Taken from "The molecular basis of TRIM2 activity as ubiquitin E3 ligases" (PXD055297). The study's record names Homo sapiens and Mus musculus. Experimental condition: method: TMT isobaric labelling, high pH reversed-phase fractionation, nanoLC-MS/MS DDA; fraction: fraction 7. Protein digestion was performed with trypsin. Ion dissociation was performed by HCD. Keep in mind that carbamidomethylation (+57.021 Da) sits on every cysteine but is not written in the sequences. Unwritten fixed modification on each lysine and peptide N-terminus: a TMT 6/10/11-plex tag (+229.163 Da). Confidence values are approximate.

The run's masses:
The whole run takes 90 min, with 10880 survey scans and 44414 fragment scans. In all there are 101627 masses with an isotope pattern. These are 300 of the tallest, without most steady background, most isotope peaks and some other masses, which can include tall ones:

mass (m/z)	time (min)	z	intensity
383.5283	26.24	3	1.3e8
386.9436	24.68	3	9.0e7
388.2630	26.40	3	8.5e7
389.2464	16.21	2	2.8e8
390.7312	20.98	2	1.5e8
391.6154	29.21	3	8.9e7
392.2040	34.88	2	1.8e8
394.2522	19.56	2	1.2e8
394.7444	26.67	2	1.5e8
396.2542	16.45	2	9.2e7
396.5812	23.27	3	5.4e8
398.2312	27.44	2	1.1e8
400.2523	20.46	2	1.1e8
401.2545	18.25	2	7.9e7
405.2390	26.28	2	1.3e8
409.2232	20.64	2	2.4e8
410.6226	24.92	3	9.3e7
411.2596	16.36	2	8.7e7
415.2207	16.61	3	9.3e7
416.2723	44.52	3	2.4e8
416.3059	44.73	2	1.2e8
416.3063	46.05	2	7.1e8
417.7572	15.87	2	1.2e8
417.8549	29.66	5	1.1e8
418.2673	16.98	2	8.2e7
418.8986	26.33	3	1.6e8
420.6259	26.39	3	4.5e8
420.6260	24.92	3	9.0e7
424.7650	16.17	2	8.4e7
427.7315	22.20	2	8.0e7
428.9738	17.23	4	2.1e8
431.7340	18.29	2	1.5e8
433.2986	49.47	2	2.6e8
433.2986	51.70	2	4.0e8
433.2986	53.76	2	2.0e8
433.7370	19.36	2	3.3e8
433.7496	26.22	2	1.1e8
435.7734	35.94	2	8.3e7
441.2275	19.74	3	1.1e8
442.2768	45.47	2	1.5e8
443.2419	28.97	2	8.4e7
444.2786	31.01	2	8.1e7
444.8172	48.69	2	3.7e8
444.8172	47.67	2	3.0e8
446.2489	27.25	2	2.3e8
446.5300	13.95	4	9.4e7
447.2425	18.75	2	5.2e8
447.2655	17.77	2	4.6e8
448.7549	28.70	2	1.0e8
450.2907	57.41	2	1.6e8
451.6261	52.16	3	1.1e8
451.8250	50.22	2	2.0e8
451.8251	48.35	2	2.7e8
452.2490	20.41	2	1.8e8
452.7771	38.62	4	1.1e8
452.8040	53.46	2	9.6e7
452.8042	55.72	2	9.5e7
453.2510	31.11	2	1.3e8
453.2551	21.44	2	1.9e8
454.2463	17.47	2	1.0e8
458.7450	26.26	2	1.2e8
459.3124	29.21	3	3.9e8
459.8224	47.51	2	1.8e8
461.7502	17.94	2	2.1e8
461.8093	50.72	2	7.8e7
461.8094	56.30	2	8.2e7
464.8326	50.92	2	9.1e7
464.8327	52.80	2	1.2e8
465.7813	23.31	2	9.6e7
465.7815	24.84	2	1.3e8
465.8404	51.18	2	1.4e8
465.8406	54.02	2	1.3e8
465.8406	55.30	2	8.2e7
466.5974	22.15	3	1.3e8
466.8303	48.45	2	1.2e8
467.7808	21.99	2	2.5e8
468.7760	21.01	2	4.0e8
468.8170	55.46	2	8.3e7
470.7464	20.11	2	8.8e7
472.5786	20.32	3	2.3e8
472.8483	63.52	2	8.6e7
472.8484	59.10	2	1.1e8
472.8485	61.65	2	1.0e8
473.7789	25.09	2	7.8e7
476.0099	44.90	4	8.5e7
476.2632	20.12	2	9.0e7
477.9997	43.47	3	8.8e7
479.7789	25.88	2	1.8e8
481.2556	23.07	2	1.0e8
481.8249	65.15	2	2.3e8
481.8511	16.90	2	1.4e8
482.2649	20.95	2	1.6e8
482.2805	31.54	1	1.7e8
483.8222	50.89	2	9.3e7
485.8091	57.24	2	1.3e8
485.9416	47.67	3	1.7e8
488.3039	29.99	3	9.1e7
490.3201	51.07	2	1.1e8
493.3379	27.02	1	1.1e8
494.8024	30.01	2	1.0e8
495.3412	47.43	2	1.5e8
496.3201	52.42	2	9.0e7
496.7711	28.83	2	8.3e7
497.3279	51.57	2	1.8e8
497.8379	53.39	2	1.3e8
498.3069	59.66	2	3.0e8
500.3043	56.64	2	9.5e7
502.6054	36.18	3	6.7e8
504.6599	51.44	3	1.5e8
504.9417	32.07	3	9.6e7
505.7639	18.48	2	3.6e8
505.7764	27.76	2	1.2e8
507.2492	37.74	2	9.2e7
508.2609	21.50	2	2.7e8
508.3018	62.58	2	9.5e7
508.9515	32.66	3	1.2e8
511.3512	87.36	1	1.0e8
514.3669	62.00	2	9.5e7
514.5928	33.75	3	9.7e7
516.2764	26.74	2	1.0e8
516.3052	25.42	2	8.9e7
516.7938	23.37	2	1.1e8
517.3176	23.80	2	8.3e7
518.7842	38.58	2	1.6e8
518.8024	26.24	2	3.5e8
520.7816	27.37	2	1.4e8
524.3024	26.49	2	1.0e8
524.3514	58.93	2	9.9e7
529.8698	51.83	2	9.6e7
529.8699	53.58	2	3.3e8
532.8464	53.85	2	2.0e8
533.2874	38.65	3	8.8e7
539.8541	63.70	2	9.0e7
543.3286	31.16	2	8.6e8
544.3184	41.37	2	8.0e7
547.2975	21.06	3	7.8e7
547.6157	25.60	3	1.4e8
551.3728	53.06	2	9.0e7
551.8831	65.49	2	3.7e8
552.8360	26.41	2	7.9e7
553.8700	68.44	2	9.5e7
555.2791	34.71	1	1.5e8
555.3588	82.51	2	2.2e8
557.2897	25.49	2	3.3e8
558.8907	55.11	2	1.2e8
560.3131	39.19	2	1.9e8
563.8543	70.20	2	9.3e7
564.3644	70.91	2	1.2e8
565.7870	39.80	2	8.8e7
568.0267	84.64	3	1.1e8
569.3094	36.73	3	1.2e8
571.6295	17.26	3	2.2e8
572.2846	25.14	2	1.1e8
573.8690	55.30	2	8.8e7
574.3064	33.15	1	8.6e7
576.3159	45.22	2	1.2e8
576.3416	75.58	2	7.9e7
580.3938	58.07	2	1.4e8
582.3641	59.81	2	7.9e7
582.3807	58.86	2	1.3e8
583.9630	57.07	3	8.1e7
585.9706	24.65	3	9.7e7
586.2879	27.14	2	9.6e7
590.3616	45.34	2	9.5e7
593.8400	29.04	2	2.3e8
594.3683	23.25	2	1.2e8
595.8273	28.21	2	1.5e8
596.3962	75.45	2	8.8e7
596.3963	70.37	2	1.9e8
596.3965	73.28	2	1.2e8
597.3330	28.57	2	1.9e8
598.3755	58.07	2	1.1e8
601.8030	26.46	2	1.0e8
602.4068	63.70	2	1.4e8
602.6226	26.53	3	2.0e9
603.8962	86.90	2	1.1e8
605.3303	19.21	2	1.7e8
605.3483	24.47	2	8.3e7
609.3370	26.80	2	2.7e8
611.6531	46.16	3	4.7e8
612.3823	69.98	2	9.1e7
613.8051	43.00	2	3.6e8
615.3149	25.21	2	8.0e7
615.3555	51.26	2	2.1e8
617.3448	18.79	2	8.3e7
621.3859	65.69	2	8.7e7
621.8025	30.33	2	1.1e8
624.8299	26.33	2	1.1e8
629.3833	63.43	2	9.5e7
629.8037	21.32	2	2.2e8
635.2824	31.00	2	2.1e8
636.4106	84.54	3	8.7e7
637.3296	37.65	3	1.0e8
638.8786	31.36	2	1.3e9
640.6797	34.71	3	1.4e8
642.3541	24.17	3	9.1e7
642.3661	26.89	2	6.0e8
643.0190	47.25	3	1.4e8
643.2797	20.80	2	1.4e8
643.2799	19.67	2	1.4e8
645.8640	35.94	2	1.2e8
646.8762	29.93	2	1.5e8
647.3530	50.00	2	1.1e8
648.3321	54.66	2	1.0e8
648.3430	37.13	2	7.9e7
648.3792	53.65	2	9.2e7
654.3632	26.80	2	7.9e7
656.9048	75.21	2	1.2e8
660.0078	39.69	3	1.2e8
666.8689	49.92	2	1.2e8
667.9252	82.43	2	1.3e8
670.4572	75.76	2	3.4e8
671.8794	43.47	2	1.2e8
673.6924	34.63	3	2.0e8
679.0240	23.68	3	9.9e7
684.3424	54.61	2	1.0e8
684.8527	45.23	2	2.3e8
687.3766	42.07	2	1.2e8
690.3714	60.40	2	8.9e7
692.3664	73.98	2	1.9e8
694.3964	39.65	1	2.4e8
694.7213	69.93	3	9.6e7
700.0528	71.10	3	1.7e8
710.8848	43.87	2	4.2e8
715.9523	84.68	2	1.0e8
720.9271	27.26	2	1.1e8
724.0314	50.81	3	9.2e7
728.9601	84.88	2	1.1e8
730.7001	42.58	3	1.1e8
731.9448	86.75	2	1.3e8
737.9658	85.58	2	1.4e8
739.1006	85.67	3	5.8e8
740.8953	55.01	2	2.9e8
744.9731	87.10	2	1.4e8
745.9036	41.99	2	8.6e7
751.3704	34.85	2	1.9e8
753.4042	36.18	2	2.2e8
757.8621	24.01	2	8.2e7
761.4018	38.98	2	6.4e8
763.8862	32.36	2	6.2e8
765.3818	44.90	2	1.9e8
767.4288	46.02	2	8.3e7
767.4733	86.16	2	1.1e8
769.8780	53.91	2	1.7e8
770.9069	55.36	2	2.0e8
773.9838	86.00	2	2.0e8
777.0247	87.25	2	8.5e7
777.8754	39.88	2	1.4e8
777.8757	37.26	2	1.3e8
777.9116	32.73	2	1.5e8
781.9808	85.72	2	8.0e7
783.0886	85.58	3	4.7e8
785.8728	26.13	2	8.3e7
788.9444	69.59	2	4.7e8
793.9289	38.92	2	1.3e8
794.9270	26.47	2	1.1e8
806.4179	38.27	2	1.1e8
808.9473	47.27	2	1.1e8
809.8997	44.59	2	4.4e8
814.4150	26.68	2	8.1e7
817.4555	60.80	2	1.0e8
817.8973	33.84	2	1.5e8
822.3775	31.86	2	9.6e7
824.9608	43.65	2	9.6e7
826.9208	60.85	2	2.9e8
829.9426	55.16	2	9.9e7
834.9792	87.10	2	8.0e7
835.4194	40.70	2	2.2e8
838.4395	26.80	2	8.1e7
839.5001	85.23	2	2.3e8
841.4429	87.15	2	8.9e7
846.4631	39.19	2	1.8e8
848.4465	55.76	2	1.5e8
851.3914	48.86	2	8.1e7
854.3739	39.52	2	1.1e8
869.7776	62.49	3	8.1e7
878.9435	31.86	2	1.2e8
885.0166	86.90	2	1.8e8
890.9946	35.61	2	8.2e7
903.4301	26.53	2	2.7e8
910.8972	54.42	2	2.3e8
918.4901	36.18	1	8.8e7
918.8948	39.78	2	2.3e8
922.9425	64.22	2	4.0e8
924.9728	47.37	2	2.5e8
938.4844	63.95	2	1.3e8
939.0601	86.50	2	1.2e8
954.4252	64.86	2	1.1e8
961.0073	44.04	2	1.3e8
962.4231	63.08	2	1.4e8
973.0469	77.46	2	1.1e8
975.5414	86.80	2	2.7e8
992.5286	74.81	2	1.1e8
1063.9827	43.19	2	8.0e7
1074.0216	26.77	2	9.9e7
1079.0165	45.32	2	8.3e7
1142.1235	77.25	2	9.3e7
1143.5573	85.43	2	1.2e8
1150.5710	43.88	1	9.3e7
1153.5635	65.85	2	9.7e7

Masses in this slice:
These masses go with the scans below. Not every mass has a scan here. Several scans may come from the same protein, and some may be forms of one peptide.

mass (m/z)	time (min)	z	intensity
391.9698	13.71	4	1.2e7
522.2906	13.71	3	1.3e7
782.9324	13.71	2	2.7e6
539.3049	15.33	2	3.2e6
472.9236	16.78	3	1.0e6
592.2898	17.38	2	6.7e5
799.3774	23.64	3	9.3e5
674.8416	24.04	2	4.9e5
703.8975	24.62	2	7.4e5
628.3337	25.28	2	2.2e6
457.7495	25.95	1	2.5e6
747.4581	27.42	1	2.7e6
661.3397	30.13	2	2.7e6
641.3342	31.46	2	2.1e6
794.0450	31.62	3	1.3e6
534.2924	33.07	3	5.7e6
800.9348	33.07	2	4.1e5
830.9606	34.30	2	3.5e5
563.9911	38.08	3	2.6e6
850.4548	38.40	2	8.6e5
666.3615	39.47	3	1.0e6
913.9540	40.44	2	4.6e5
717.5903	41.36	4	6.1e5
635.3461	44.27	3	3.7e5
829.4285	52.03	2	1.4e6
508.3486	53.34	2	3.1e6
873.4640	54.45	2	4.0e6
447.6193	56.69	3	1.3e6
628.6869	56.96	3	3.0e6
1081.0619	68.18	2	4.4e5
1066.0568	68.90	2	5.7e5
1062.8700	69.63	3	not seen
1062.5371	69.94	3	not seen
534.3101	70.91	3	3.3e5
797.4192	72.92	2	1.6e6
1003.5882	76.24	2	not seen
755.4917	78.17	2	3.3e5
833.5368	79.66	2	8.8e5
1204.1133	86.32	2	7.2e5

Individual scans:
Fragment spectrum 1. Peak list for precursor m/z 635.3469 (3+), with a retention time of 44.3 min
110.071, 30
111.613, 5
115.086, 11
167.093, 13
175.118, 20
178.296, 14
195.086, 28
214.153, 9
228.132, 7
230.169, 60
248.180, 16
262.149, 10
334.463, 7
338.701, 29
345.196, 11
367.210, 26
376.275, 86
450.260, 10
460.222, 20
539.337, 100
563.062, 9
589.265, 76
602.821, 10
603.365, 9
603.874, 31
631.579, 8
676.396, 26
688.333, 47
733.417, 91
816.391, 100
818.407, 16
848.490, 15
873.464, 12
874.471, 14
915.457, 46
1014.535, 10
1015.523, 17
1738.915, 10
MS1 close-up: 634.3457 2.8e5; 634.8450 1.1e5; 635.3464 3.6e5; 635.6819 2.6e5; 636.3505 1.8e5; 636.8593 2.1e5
Likeliest peptide: DDEVQVVRGHYK via the M+1 peak [90%]
Peak annotations: 110.071 imm(H), 167.093 internal GH-CO, 195.086 internal GH, 228.132 internal VQ, 230.169 whole tag, 338.701 y3++, 345.196 b1, 367.210 y4++, 376.275 y1, 460.222 b2, 539.337 y2, 589.265 b3, 676.396 y3, 688.333 b4, 733.417 y4, 816.391 b5, 915.457 b6, 1014.535 b7

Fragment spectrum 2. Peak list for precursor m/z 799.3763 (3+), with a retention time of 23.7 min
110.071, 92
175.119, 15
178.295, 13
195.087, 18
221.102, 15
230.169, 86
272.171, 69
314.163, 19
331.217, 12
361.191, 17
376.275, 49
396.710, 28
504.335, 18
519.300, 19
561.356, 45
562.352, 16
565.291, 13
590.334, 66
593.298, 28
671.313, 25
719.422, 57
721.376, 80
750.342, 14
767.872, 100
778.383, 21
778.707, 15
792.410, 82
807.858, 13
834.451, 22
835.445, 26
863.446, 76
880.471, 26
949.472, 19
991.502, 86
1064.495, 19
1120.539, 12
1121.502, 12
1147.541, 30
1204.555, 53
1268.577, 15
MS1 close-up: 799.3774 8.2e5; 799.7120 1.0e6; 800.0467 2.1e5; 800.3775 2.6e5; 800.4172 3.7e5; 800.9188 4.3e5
Likeliest peptide: TSTAMAAQHGM(ox)DDDGTGQK [99%]
Peak annotations: 110.071 imm(H), 195.087 internal HG, 230.169 whole tag, 331.217 b1, 376.275 y1, 504.335 y2, 519.300 b3, 561.356 y3, 590.334 b4, 593.298 b10++, 719.422 y5, 721.376 b5, 792.410 b6, 834.451 y6, 863.446 b7, 949.472 y7, 991.502 b8, 1064.495 y8, 1147.541 y9-CH4SO, 1204.555 y10-CH4SO, 1268.577 y10

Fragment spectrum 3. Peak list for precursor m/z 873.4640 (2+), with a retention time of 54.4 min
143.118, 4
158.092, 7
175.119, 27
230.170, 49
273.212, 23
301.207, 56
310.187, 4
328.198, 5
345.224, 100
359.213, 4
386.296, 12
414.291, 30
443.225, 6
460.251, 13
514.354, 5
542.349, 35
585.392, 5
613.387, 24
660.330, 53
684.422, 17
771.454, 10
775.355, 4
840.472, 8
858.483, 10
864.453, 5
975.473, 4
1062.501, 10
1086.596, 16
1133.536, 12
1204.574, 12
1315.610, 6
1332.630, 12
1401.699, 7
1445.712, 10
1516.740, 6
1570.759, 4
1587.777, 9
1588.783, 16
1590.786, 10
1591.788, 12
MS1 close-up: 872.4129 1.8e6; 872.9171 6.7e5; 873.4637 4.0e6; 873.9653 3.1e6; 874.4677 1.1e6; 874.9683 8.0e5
Likeliest peptide: AIQAASSIDAEDGLR [99%]
Peak annotations: 158.092 y1-NH3, 175.119 y1, 230.170 whole tag, 273.212 a1, 301.207 b1, 328.198 y3-NH3, 345.224 y3, 386.296 a2, 414.291 b2, 443.225 y4-NH3, 460.251 y4, 514.354 a3, 542.349 b3, 585.392 a4, 613.387 b4, 660.330 y6, 684.422 b5, 771.454 b6, 775.355 y7, 840.472 b7-H2O, 858.483 b7, 864.453 prec-H2O++, 975.473 y9, 1062.501 y10, 1086.596 b9, 1133.536 y11, 1204.574 y12, 1315.610 y13-NH3, 1332.630 y13, 1401.699 b12, 1445.712 y14

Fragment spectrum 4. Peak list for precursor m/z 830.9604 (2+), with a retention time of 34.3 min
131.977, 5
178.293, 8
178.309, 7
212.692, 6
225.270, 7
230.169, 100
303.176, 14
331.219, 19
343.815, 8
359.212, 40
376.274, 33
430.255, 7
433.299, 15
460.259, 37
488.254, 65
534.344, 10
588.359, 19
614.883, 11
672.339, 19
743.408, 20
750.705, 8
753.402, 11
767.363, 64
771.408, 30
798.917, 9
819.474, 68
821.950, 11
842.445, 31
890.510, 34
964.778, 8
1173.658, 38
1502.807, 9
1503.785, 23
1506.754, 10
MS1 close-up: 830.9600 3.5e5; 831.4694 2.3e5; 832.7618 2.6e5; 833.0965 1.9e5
Likeliest peptide: EEPSVAPTSTGK [99%]
Peak annotations: 230.169 whole tag, 331.219 a1, 359.212 b1, 376.274 y1, 433.299 y2, 460.259 a2, 488.254 b2, 534.344 y3, 672.339 b4, 743.408 a5, 753.402 b5-H2O, 771.408 b5, 819.474 y6, 821.950 prec-H2O++, 842.445 b6, 890.510 y7, 1173.658 y10

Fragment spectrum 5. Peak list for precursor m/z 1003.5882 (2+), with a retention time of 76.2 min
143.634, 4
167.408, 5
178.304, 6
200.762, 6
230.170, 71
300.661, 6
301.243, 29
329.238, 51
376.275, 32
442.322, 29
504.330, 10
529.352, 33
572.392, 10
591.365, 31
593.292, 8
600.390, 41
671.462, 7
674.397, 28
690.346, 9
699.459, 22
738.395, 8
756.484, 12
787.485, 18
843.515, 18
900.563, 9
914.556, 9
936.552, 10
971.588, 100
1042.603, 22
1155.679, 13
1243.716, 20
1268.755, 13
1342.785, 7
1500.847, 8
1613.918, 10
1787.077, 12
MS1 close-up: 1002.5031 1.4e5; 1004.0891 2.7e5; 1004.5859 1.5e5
Likeliest peptide: VLSAVGSAQLLM(ox)SQK [99%]
Peak annotations: 230.170 whole tag, 301.243 a1, 329.238 b1, 376.275 y1, 442.322 b2, 504.330 y2, 529.352 b3, 572.392 a4, 591.365 y3, 600.390 b4, 671.462 a5, 674.397 y4-CH4SO, 699.459 b5, 738.395 y4, 756.484 b6, 787.485 y5-CH4SO, 843.515 b7, 900.563 y6-CH4SO, 914.556 b8, 971.588 prec-CH4SO++, 1042.603 b9, 1155.679 b10, 1243.716 y10-CH4SO, 1268.755 b11, 1342.785 y11-CH4SO, 1500.847 y13-CH4SO

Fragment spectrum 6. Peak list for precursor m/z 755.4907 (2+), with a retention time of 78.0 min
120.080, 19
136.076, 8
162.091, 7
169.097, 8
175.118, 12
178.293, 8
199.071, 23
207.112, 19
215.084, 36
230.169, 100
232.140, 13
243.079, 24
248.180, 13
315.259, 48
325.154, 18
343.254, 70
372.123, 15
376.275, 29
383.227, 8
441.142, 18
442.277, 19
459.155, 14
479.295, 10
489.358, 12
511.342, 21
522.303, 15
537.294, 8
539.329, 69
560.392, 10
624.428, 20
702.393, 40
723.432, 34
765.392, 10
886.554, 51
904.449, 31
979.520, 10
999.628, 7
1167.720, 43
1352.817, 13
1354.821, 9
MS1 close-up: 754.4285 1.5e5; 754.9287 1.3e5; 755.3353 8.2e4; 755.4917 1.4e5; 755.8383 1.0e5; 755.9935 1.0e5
Likeliest peptide: LPALPTQALK [99%]
Peak annotations: 230.169 whole tag, 315.259 a1, 343.254 b1, 376.275 y1, 383.227 internal ALPT, 489.358 y2, 511.342 b3, 560.392 y3, 624.428 b4, 886.554 y6, 999.628 y7, 1167.720 y9

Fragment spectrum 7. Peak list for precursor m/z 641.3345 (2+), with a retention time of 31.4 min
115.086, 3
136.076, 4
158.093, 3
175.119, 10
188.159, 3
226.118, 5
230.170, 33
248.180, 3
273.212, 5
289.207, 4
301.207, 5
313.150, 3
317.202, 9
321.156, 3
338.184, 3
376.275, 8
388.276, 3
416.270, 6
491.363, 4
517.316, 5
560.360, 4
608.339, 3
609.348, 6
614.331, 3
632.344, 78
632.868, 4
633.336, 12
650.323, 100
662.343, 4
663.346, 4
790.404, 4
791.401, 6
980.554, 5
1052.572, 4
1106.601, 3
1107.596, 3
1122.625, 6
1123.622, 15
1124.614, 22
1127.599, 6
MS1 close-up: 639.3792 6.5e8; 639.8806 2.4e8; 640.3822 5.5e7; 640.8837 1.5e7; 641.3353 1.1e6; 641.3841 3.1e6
Likeliest peptide: SVTDPQSYR [99%]
Peak annotations: 136.076 imm(Y), 158.093 y1-NH3, 175.119 y1, 226.118 internal PQ, 230.170 whole tag, 289.207 a1, 313.150 internal PQS, 317.202 b1, 321.156 y2-NH3, 338.184 y2, 388.276 a2, 416.270 b2, 517.316 b3, 614.331 b4-H2O, 632.344 b4, 650.323 y5

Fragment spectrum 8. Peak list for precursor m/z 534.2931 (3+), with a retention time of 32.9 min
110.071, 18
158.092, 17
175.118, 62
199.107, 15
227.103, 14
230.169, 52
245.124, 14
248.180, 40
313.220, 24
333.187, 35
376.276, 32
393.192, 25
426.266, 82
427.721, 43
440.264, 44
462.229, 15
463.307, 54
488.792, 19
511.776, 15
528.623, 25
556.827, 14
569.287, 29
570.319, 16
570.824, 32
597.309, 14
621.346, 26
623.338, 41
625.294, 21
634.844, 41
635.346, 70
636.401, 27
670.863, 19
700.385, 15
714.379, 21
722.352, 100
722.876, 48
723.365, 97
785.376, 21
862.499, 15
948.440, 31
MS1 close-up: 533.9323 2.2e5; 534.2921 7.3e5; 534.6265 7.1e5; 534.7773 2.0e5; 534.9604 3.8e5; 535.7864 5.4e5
Likeliest peptide: GRPLPEPYEASR [99%]
Peak annotations: 158.092 y1-NH3, 175.118 y1, 199.107 internal PE-CO, 227.103 internal PE, 230.169 whole tag, 245.124 y2-NH3, 333.187 y3, 426.266 b2-NH3, 440.264 b6++, 462.229 y4, 488.792 b7++, 570.319 b8++, 625.294 y5, 634.844 b9++, 636.401 b4-NH3, 722.352 y6, 862.499 b6-NH3, 948.440 y8

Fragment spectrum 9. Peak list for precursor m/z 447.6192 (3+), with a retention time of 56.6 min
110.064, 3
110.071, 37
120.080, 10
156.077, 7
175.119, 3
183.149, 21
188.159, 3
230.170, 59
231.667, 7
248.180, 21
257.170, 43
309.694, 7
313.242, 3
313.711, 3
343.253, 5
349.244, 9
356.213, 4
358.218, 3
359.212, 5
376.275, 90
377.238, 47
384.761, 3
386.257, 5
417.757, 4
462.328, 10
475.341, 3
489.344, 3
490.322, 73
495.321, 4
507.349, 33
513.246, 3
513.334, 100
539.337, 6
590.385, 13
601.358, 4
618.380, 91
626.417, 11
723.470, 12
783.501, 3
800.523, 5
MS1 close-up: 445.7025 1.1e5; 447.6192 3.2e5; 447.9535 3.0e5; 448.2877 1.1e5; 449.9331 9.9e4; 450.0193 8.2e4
Likeliest peptide: FLQPIHK [99%]
Peak annotations: 110.071 imm(H), 120.080 imm(F), 230.170 whole tag, 257.170 y2++, 313.711 y3++, 349.244 a1, 376.275 y1, 377.238 b1, 417.757 y5-NH3++, 462.328 a2, 490.322 b2, 495.321 y2-H2O, 513.334 y2, 590.385 a3, 601.358 b3-NH3, 618.380 b3, 626.417 y3, 723.470 y4

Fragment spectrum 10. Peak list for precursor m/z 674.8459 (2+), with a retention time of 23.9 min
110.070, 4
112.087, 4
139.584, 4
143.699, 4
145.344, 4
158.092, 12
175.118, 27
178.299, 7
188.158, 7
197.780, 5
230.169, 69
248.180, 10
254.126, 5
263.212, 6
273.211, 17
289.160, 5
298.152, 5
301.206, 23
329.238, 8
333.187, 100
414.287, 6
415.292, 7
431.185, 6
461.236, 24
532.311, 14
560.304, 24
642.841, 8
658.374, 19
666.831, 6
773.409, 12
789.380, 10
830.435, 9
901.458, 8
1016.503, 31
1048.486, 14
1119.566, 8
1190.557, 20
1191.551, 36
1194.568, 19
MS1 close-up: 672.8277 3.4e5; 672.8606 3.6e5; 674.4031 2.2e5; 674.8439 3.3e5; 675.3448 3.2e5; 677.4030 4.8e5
Likeliest peptide: ACVVNGADGTR [99%]
Peak annotations: 112.087 imm(R-NH3), 158.092 y1-NH3, 175.118 y1, 230.169 whole tag, 273.211 a1, 301.206 b1, 333.187 y3, 431.185 y4-NH3, 461.236 b2, 532.311 a3, 560.304 b3, 773.409 b5, 789.380 y8, 830.435 b6, 1016.503 b8, 1048.486 y10

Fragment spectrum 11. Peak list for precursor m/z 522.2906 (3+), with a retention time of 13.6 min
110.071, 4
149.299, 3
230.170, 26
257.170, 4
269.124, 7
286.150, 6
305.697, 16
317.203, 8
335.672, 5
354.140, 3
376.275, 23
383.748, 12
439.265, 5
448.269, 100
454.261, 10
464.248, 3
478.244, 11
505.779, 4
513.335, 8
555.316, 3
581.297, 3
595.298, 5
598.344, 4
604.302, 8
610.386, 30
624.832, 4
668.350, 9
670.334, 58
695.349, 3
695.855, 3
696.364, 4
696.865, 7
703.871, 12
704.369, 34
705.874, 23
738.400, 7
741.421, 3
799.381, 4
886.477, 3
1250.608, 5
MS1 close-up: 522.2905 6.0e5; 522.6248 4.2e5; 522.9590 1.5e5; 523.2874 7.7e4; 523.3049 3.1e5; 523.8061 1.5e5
Likeliest peptide: SHTDERPHK [99%]
Peak annotations: 110.071 imm(H), 230.170 whole tag, 257.170 y2++, 286.150 internal ER, 305.697 y3++, 317.203 b1, 335.672 b4++, 354.140 internal HTD, 376.275 y1, 383.748 y4++, 439.265 y5-H2O++, 448.269 y5++, 454.261 b2, 478.244 b6++, 505.779 y6++, 513.335 y2, 595.298 b8++, 610.386 y3, 624.832 y8++, 670.334 b4, 799.381 b5

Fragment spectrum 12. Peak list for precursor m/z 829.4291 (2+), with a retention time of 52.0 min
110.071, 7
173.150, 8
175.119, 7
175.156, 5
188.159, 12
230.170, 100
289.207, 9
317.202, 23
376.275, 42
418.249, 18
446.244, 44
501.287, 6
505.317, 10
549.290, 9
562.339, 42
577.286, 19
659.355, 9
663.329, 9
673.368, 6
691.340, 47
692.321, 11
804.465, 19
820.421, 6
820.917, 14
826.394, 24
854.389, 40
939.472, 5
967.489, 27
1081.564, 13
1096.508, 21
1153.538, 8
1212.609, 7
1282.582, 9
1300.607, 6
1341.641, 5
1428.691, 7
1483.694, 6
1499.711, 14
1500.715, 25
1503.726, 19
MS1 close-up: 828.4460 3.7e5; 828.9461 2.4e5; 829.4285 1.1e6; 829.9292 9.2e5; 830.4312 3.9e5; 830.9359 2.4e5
Likeliest peptide: SEMNYIEGEK [99%]
Peak annotations: 230.170 whole tag, 289.207 a1, 317.202 b1, 376.275 y1, 418.249 a2, 446.244 b2, 505.317 y2, 549.290 a3, 562.339 y3, 577.286 b3, 673.368 y4-H2O, 804.465 y5, 820.421 prec-H2O++, 820.917 prec-NH3++, 826.394 a5, 854.389 b5, 1081.564 y7, 1096.508 b7, 1153.538 b8, 1212.609 y8, 1282.582 b9, 1341.641 y9

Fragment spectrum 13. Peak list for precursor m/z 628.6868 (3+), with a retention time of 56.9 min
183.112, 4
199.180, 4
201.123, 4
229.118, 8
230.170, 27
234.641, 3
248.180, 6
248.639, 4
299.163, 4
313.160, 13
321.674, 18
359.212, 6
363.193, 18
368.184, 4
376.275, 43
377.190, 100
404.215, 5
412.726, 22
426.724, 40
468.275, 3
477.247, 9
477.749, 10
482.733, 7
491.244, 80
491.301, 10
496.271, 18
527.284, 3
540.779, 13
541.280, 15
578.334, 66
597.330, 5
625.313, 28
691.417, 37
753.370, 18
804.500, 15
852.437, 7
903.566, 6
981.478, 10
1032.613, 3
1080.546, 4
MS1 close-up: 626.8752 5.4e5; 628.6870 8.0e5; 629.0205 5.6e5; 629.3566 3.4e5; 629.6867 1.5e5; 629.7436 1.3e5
Likeliest peptide: EHEQVEVLLSDK [99%]
Peak annotations: 183.112 internal LS-H2O, 201.123 internal LS, 229.118 internal VE, 230.170 whole tag, 248.639 b2++, 313.160 b3++, 359.212 b1, 368.184 b4-H2O++, 376.275 y1, 377.190 b4++, 426.724 b5++, 468.275 a2, 482.733 b6-NH3++, 491.244 b6++, 491.301 y2, 496.271 b2, 540.779 b7++, 541.280 b7++ isotope, 578.334 y3, 625.313 b3, 691.417 y4, 753.370 b4, 804.500 y5, 852.437 b5, 903.566 y6, 981.478 b6, 1032.613 y7, 1080.546 b7

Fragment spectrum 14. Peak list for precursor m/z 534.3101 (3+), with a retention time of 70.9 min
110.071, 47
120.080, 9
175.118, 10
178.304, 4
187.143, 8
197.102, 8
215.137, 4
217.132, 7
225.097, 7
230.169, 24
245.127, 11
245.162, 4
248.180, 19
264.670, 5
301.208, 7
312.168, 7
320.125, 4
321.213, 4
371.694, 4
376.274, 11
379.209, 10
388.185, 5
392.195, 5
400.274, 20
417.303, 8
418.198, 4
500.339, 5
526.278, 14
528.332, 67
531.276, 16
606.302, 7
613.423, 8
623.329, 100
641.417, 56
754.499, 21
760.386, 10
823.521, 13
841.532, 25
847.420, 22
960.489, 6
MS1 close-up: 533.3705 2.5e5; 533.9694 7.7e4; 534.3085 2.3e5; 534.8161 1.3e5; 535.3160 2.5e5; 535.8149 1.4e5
Likeliest peptide: AVQIISHPFFGR [99%]
Peak annotations: 110.071 imm(H), 120.080 imm(F), 175.118 y1, 197.102 internal SH-CO, 217.132 internal PF-CO, 225.097 internal SH, 230.169 whole tag, 245.127 internal PF, 301.208 b1, 312.168 y5++, 379.209 y3, 392.195 internal PFF, 400.274 b2, 500.339 a3, 526.278 y4, 528.332 b3, 606.302 y5-NH3, 613.423 a4, 623.329 y5, 641.417 b4, 754.499 b5, 760.386 y6, 823.521 b6-H2O, 841.532 b6, 847.420 y7

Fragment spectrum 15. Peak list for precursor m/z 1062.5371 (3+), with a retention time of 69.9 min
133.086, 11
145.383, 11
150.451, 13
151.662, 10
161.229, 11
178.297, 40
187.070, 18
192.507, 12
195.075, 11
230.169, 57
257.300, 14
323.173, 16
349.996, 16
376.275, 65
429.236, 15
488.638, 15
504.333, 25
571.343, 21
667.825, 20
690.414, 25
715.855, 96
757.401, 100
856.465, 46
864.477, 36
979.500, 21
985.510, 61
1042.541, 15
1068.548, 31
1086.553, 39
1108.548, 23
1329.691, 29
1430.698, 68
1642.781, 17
Likeliest peptide: VGANGEVETLEQGELPPQEDSSWQK [99%]
Peak annotations: 187.070 internal GE, 230.169 whole tag, 376.275 y1, 504.333 y2, 571.343 b4, 690.414 y3, 715.855 y10++, 757.401 b6, 856.465 b7, 864.477 y5, 979.500 y6, 985.510 b8, 1068.548 b9-H2O, 1086.553 b9, 1108.548 y7, 1430.698 y10, 1642.781 b14

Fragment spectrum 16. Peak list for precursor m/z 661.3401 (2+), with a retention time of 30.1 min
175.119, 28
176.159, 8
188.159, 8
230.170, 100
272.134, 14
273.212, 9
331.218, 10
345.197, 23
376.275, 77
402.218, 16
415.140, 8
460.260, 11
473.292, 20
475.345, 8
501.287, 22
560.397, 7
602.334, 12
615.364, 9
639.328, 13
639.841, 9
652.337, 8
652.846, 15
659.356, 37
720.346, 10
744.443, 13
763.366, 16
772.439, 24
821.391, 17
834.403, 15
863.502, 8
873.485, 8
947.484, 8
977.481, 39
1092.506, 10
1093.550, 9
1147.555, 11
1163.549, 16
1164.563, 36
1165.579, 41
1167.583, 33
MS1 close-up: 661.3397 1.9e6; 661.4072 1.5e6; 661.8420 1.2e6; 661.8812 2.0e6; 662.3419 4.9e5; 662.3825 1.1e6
Likeliest peptide: DGVTGITCNR [80%]; DGVTGLTCNR [15%]
Peak annotations for the first candidate: 175.119 y1, 230.170 whole tag, 272.134 y2-NH3, 345.197 b1, 402.218 b2, 473.292 a3, 501.287 b3, 602.334 b4, 652.337 prec-H2O++, 659.356 b5, 720.346 y6, 744.443 a6, 772.439 b6, 821.391 y7, 873.485 b7, 977.481 y9, 1147.555 b9

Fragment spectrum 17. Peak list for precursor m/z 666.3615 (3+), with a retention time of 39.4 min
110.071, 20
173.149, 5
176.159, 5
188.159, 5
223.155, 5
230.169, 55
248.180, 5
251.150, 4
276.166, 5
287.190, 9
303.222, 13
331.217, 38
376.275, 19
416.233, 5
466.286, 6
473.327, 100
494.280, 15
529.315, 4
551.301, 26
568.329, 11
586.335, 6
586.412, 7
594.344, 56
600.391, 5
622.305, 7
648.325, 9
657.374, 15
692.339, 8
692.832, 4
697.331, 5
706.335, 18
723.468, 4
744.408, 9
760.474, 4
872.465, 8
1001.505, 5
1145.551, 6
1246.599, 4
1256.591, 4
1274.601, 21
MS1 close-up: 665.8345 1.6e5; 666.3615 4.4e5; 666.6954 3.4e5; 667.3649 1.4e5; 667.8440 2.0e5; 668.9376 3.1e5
Likeliest peptide: GELGASQEGSEHIPK [99%]
Peak annotations: 110.071 imm(H), 223.155 internal HI-CO, 230.169 whole tag, 251.150 internal HI, 287.190 b1, 376.275 y1, 416.233 b2, 473.327 y2, 529.315 b3, 568.329 b4-H2O, 586.335 b4, 586.412 y3, 657.374 b5, 697.331 b12-H2O++, 706.335 b12++, 723.468 y4, 744.408 b6, 872.465 b7, 1001.505 b8, 1145.551 b10, 1246.599 a11, 1256.591 b11-H2O, 1274.601 b11

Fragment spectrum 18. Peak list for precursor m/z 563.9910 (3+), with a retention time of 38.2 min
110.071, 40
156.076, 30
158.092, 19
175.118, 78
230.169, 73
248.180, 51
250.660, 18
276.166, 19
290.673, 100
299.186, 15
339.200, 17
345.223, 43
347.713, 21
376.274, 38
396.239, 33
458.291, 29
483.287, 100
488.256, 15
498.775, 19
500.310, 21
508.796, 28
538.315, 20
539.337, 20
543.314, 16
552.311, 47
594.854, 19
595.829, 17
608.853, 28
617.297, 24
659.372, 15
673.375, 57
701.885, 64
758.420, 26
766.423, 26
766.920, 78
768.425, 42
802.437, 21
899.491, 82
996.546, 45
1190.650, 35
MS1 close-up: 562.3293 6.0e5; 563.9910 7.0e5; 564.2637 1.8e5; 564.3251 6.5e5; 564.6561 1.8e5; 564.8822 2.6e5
Likeliest peptide: NRPPPPQSLEGLR [99%]
Peak annotations: 158.092 y1-NH3, 175.118 y1, 230.169 whole tag, 250.660 b2++, 290.673 b3-NH3++, 299.186 b3++, 339.200 b4-NH3++, 345.223 y3, 347.713 b4++, 396.239 b5++, 483.287 b2-NH3, 498.775 y9++, 500.310 b2, 508.796 b7++, 552.311 b8++, 595.829 y11++, 608.853 b9++, 673.375 b10++, 701.885 b11++, 758.420 b12++, 802.437 y7, 899.491 y8, 996.546 y9, 1190.650 y11

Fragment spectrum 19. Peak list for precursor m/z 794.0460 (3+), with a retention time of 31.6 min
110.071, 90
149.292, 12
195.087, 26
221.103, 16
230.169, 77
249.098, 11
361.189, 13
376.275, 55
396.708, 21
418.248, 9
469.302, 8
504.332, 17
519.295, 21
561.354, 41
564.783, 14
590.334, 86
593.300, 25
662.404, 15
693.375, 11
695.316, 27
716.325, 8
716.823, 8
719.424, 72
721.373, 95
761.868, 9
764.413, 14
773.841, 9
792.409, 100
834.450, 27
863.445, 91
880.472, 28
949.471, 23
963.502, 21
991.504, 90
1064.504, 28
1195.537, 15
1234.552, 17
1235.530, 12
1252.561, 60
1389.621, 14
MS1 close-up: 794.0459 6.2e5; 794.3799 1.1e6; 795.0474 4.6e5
Against scan 2, the neutral mass is about 15.99 Da lighter. The peaks in common include that scan's b10++, y1, y2, y3, y5, y6, y7 and y8. Shifted by that mass: scan 2's y10 to 1252.561.
Likeliest peptide: TSTAMAAQHGMDDDGTGQK [99%]
Peak annotations: 110.071 imm(H), 195.087 internal HG, 230.169 whole tag, 376.275 y1, 418.248 b2, 504.332 y2, 519.295 b3, 561.354 y3, 564.783 b9++, 590.334 b4, 593.300 b10++, 662.404 y4, 693.375 a5, 695.316 y11++, 716.325 b12++, 716.823 b12++ isotope, 719.424 y5, 721.373 b5, 764.413 a6, 773.841 b13++, 792.409 b6, 834.450 y6, 863.445 b7, 949.471 y7, 991.504 b8, 1064.504 y8, 1195.537 y9, 1234.552 y10-H2O, 1235.530 y10-NH3, 1252.561 y10, 1389.621 y11

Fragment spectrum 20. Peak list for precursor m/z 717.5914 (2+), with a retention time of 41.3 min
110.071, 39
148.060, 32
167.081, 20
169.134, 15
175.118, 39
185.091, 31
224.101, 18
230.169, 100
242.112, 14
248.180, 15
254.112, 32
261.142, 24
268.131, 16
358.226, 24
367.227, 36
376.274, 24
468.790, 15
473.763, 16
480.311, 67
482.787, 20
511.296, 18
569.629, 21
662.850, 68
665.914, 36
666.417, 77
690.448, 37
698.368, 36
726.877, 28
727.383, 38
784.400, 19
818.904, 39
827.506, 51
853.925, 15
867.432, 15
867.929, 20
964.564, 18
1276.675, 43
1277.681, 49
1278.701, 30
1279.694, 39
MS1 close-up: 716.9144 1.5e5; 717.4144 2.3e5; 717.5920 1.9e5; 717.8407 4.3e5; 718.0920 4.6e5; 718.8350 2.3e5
Likeliest peptide: no reliable match

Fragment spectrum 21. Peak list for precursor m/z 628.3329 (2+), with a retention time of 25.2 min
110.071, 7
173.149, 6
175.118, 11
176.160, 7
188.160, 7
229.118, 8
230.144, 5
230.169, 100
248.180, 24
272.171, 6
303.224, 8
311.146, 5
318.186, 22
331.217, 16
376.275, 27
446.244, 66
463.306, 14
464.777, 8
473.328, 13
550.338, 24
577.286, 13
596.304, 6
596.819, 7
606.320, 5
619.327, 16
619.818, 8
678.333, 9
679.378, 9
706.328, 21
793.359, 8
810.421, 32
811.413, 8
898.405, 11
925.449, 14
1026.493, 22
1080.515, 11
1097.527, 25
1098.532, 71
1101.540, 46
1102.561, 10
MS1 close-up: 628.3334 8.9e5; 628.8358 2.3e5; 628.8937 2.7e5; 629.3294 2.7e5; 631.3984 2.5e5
Likeliest peptide: TDMESSK [99%]
Peak annotations: 230.169 whole tag, 303.224 a1, 331.217 b1, 376.275 y1, 446.244 b2, 463.306 y2, 550.338 y3, 577.286 b3, 619.327 prec-H2O++, 619.818 prec-NH3++, 678.333 a4, 679.378 y4, 706.328 b4, 793.359 b5, 810.421 y5, 925.449 y6

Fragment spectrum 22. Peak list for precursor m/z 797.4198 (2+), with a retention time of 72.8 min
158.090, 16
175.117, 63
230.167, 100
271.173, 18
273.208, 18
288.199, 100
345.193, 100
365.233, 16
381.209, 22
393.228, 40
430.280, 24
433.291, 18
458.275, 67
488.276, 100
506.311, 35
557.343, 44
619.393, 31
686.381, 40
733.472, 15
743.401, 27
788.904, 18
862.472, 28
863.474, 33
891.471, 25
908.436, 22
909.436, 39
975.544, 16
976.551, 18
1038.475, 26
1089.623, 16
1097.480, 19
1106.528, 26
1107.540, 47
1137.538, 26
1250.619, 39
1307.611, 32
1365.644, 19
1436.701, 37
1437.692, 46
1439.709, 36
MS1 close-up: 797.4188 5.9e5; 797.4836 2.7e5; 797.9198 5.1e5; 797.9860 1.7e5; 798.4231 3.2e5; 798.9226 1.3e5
Likeliest peptide: DLVEGFTDAEIR [99%]
Peak annotations: 158.090 y1-NH3, 175.117 y1, 230.167 whole tag, 271.173 y2-NH3, 288.199 y2, 345.193 b1, 430.280 a2, 458.275 b2, 488.276 y4, 557.343 b3, 686.381 b4, 743.401 b5, 788.904 prec-NH3++, 908.436 y8

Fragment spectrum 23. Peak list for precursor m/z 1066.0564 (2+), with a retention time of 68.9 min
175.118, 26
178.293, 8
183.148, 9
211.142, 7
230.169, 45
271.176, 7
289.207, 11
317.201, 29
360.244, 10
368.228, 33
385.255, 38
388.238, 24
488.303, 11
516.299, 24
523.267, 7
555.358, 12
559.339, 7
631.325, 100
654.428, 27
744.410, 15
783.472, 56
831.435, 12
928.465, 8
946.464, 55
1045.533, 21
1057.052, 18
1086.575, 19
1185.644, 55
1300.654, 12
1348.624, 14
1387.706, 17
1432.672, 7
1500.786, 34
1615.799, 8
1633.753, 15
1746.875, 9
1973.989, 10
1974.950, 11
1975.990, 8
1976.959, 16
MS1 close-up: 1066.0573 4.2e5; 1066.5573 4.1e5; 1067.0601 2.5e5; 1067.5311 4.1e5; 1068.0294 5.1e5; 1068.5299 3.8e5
Likeliest peptide: SAQDLSDVSTDEVGIPLR [99%]
Peak annotations: 175.118 y1, 183.148 internal IP-CO, 211.142 internal IP, 230.169 whole tag, 271.176 y2-NH3, 289.207 a1, 317.201 b1, 360.244 a2, 368.228 y3-NH3, 385.255 y3, 388.238 b2, 488.303 a3, 516.299 b3, 555.358 y5, 631.325 b4, 654.428 y6, 744.410 b5, 783.472 y7, 831.435 b6, 928.465 b7-H2O, 946.464 b7, 1045.533 b8, 1057.052 prec-H2O++, 1086.575 y10, 1185.644 y11, 1300.654 y12, 1348.624 b11, 1387.706 y13, 1500.786 y14, 1615.799 y15, 1633.753 b14, 1746.875 b15

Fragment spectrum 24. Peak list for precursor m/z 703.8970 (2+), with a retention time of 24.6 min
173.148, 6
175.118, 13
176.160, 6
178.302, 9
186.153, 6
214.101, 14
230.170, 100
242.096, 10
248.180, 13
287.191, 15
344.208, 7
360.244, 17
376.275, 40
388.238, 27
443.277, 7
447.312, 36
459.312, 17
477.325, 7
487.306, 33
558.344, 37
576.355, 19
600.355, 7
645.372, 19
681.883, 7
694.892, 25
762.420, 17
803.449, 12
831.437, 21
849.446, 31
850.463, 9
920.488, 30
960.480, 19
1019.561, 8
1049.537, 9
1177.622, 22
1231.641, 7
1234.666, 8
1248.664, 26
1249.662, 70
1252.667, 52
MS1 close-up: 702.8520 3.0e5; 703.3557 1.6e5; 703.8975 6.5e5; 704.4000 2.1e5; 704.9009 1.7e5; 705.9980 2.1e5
Likeliest peptide: GTVASGEEAK [99%]
Peak annotations: 230.170 whole tag, 287.191 b1, 360.244 a2, 376.275 y1, 388.238 b2, 447.312 y2, 459.312 a3, 487.306 b3, 558.344 b4, 576.355 y3, 645.372 b5, 694.892 prec-H2O++, 762.420 y5, 803.449 a7, 831.437 b7, 849.446 y6, 920.488 y7, 960.480 b8, 1019.561 y8

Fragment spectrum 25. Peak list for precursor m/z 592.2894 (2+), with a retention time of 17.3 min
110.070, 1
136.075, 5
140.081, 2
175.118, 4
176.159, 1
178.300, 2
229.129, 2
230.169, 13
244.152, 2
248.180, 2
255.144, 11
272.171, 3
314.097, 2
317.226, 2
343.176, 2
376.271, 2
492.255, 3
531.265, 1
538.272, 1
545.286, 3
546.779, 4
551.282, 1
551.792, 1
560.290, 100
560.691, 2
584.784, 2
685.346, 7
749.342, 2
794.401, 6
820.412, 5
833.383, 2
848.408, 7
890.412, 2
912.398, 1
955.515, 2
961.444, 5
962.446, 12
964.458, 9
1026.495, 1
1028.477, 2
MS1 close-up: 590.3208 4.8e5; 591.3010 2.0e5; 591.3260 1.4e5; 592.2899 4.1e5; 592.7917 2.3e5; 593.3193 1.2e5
Likeliest peptide: GGSGGM(ox)GYPR [90%]
Peak annotations: 136.075 imm(Y), 175.118 y1, 230.169 whole tag, 255.144 y2-NH3, 272.171 y2, 492.255 y4, 545.286 b5, 560.290 prec-CH4SO++, 685.346 b7-CH4SO, 749.342 b7, 833.383 y9-CH4SO, 848.408 b8-CH4SO, 912.398 b8

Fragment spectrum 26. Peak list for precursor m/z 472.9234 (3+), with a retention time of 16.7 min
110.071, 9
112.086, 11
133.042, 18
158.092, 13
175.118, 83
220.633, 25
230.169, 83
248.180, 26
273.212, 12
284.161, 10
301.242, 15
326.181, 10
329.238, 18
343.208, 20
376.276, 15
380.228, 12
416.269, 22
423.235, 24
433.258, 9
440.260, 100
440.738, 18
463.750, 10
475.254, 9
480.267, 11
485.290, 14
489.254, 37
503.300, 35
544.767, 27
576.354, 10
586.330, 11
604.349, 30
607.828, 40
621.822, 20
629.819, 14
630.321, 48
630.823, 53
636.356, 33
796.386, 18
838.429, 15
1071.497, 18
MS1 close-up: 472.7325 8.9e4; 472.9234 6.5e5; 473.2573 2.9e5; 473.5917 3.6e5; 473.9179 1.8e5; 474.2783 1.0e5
Likeliest peptide: VSSTCGRPPAR [99%]
Peak annotations: 112.086 imm(R-NH3), 133.042 imm(C(cam)), 158.092 y1-NH3, 175.118 y1, 220.633 y4++, 230.169 whole tag, 301.242 a1, 326.181 y3-NH3, 329.238 b1, 343.208 y3, 416.269 b2, 423.235 y4-NH3, 440.260 y4, 485.290 b3-H2O, 489.254 b7++, 503.300 b3, 544.767 y10++, 576.354 a4, 604.349 b4, 621.822 b10++, 636.356 y6-NH3, 796.386 y7-NH3, 1071.497 y10-NH3

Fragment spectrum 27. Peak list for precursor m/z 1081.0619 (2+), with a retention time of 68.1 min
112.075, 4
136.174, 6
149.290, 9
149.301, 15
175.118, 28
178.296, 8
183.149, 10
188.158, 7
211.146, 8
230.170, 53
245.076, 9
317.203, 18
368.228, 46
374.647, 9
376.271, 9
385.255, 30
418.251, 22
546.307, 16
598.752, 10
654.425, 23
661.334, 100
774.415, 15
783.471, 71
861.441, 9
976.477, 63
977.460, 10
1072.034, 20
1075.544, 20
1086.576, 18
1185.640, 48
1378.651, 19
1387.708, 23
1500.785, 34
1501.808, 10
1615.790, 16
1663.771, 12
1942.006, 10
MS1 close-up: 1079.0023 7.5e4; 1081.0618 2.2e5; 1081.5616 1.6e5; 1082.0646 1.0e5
Likeliest peptide: STQDLSDVSTDEVGIPLR [99%]
Peak annotations: 175.118 y1, 230.170 whole tag, 245.076 internal DE, 317.203 b1, 368.228 y3-NH3, 385.255 y3, 418.251 b2, 546.307 b3, 654.425 y6, 661.334 b4, 774.415 b5, 783.471 y7, 861.441 b6, 976.477 b7, 1075.544 b8, 1086.576 y10, 1185.640 y11, 1378.651 b11, 1387.708 y13, 1500.785 y14, 1615.790 y15, 1663.771 b14

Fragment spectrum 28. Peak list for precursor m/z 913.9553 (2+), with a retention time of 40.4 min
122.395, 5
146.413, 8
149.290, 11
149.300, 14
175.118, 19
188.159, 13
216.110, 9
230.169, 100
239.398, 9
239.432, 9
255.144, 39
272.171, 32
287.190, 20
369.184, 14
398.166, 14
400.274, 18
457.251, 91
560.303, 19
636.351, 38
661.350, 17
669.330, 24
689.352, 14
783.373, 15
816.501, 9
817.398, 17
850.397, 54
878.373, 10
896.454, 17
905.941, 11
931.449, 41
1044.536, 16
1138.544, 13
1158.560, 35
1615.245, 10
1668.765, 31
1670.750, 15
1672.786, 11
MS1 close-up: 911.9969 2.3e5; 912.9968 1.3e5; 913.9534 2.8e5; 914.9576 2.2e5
Likeliest peptide: GLCEQNLNPDANPR [99%]
Peak annotations: 175.118 y1, 230.169 whole tag, 255.144 y2-NH3, 272.171 y2, 287.190 b1, 369.184 y3-NH3, 398.166 internal NPDA, 400.274 b2, 457.251 y4, 560.303 b3, 661.350 a4, 669.330 y6, 689.352 b4, 783.373 y7, 817.398 b5, 896.454 y8, 931.449 b6, 1044.536 b7, 1138.544 y10, 1158.560 b8

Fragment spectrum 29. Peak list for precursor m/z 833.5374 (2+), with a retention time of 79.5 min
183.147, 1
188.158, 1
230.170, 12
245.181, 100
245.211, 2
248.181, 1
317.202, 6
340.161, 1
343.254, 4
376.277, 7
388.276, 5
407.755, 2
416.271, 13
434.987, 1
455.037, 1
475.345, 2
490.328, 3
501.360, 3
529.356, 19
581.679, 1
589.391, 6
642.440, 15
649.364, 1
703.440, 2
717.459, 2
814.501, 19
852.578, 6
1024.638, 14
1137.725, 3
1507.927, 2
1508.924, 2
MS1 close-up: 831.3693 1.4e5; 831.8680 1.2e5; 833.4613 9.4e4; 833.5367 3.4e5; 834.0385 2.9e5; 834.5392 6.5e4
Likeliest peptide: SVILPLPQNVK [99%]
Peak annotations: 230.170 whole tag, 317.202 b1, 340.161 internal PQN, 376.277 y1, 388.276 a2, 407.755 y5++, 416.271 b2, 475.345 y2, 501.360 a3, 529.356 b3, 589.391 y3, 642.440 b4, 649.364 internal PLPQNV, 814.501 y5, 852.578 b6, 1024.638 y7, 1137.725 y8

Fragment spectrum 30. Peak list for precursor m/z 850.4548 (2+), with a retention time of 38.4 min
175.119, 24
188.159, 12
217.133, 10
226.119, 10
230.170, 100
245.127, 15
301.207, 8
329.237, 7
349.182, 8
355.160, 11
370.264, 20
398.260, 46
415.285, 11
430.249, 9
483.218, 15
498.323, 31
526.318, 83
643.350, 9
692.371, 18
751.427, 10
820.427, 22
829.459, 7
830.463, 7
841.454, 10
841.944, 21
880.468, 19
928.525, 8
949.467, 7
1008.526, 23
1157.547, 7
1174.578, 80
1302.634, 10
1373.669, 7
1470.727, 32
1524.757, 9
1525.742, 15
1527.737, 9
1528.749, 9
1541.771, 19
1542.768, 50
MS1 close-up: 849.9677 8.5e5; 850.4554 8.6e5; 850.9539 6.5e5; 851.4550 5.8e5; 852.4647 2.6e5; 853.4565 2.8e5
Likeliest peptide: PAQPQEQPFVSSR [99%]
Peak annotations: 175.119 y1, 226.119 internal QP, 230.170 whole tag, 245.127 y2-NH3, 349.182 y3, 355.160 internal PQE, 370.264 a2, 398.260 b2, 483.218 internal QPQE, 498.323 a3, 526.318 b3, 692.371 y6, 751.427 b5, 820.427 y7, 841.454 prec-H2O++, 841.944 prec-NH3++, 880.468 b6, 949.467 y8, 1008.526 b7, 1157.547 y10-NH3, 1174.578 y10, 1302.634 y11, 1373.669 y12

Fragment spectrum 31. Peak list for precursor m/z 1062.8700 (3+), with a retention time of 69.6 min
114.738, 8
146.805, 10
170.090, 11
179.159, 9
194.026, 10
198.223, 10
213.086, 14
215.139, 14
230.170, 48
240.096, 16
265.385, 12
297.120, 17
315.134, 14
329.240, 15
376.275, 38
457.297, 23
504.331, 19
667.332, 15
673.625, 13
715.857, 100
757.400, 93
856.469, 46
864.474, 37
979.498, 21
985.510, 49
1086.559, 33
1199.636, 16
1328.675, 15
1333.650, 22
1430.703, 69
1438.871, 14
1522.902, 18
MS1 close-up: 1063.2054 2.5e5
Likeliest peptide: VGANGEVETLEQGELPPQEDSSWQK via the M+1 peak [98%]
Peak annotations: 215.139 internal TL, 230.170 whole tag, 329.240 b1, 376.275 y1, 457.297 b3, 504.331 y2, 667.332 y9++, 715.857 y10++, 757.400 b6, 856.469 b7, 864.474 y5, 979.498 y6, 985.510 b8, 1086.559 b9, 1199.636 b10, 1328.675 b11, 1333.650 y9, 1430.703 y10

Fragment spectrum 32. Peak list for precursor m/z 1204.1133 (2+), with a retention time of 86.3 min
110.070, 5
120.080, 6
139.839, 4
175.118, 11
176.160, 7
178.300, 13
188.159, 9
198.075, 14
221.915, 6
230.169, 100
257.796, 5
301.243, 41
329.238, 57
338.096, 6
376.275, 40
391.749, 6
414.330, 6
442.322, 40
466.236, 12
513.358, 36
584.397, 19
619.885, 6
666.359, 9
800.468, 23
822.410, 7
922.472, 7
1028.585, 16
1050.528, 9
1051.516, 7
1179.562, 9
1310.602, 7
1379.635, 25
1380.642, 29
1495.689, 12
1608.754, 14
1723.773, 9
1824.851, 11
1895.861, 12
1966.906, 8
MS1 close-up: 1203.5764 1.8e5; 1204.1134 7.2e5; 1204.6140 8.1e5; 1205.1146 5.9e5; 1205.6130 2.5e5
Likeliest peptide: VLAATDLDAEEEVVAGEFGSR [99%]
Peak annotations: 120.080 imm(F), 175.118 y1, 230.169 whole tag, 301.243 a1, 329.238 b1, 414.330 a2, 442.322 b2, 466.236 y4, 513.358 b3, 584.397 b4, 800.468 b6, 822.410 y8, 1028.585 b8, 1050.528 y10, 1179.562 y11, 1379.635 y13, 1380.642 y13 isotope

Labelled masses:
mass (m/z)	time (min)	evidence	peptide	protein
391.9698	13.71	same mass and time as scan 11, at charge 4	SHTDERPHK	Ctcf
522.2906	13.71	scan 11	SHTDERPHK	Ctcf
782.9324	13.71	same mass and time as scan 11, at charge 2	SHTDERPHK	Ctcf
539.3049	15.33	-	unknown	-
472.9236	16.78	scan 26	VSSTCGRPPAR	Ntn1
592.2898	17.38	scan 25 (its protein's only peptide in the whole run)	GGSGGM(ox)GYPR	Gtpbp10 (rests on one peptide)
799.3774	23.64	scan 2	TSTAMAAQHGM(ox)DDDGTGQK	Gsn
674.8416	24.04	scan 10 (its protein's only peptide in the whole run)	ACVVNGADGTR	Fbxo38 (rests on one peptide)
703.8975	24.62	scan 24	GTVASGEEAK	Chd2
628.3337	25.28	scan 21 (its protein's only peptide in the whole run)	TDMESSK	Guk1 (rests on one peptide)
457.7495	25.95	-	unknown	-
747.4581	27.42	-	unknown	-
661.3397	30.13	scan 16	DGVTGITCNR (I or L uncertain)	Ntn1 (or a close relative)
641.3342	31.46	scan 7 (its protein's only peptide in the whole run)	SVTDPQSYR	Slc25a21 (rests on one peptide)
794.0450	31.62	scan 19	TSTAMAAQHGMDDDGTGQK	Gsn
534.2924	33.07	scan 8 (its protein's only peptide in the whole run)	GRPLPEPYEASR	Llgl1 (rests on one peptide)
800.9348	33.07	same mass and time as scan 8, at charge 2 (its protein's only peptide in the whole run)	GRPLPEPYEASR	Llgl1 (rests on one peptide)
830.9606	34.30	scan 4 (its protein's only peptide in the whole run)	EEPSVAPTSTGK	Ndufaf2 (rests on one peptide)
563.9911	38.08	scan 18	NRPPPPQSLEGLR	Frmd4a
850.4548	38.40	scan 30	PAQPQEQPFVSSR	Sec23b
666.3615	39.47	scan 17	GELGASQEGSEHIPK	Sorbs1
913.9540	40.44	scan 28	GLCEQNLNPDANPR	Dlgap4
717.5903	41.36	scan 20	unknown	-
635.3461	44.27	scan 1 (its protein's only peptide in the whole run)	DDEVQVVRGHYK via the M+1 peak	Rpl26 (or a close relative) (rests on one peptide)
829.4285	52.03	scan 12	SEMNYIEGEK	Sorbs1
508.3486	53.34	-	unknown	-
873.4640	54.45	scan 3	AIQAASSIDAEDGLR	Edem3
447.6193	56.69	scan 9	FLQPIHK	Sec23b
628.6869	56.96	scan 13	EHEQVEVLLSDK	Edem3
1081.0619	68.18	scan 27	STQDLSDVSTDEVGIPLR	a variant or close relative of Sorbs1
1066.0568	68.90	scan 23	SAQDLSDVSTDEVGIPLR	Sorbs1
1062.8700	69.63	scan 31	VGANGEVETLEQGELPPQEDSSWQK via the M+1 peak	Ctcf
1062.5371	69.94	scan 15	VGANGEVETLEQGELPPQEDSSWQK	Ctcf
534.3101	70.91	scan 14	AVQIISHPFFGR	Edem3
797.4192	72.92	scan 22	DLVEGFTDAEIR	Chd2
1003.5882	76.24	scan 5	VLSAVGSAQLLM(ox)SQK	Dlgap4
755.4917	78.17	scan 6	LPALPTQALK	Frmd4a
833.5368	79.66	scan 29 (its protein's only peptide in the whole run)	SVILPLPQNVK	Cdc123 (rests on one peptide)
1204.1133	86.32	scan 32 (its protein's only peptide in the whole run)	VLAATDLDAEEEVVAGEFGSR	Ercc3 (rests on one peptide)

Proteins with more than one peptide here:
- Scans 3, 13 and 14: 3 peptides of ER degradation-enhancing alpha-mannosidase-like protein 3 (Edem3, Q2HXL6). These scans cover residues 614-628, 650-661 and 782-793 of its 931 residues.
- Scans 5 and 28: 2 peptides of Disks large-associated protein 4 (Dlgap4, B1AZP2). These scans cover residues 842-856 and 862-875 of its 992 residues.
- Scans 6 and 18: 2 peptides of FERM domain-containing protein 4A (Frmd4a, Q8BIE6). These scans cover residues 151-160 and 566-578 of its 1020 residues.
- Scans 9 and 30: 2 peptides of Protein transport protein Sec23B (Sec23b, Q9D662). These scans cover residues 218-237 of its 767 residues.
- Scans 11, 15 and 31: 2 peptides of Transcriptional repressor CTCF (Ctcf, Q61164). These scans cover residues 169-193 and 287-295 of its 736 residues.
- Scans 12, 17, 23 and 27: 4 peptides of Sorbin and SH3 domain-containing protein 1 (Sorbs1, Q62417) or of its close relatives.
- Scans 16 and 26: 2 peptides of Netrin-1 (Ntn1, O09118). These scans cover residues 66-76 and 427-436 of its 604 residues. 1 of the peptides could also come from a close relative.
- Scans 22 and 24: 2 peptides of Chromodomain-helicase-DNA-binding protein 2 (Chd2, E9PZM4). These scans cover residues 1126-1137 and 1329-1338 of its 1827 residues.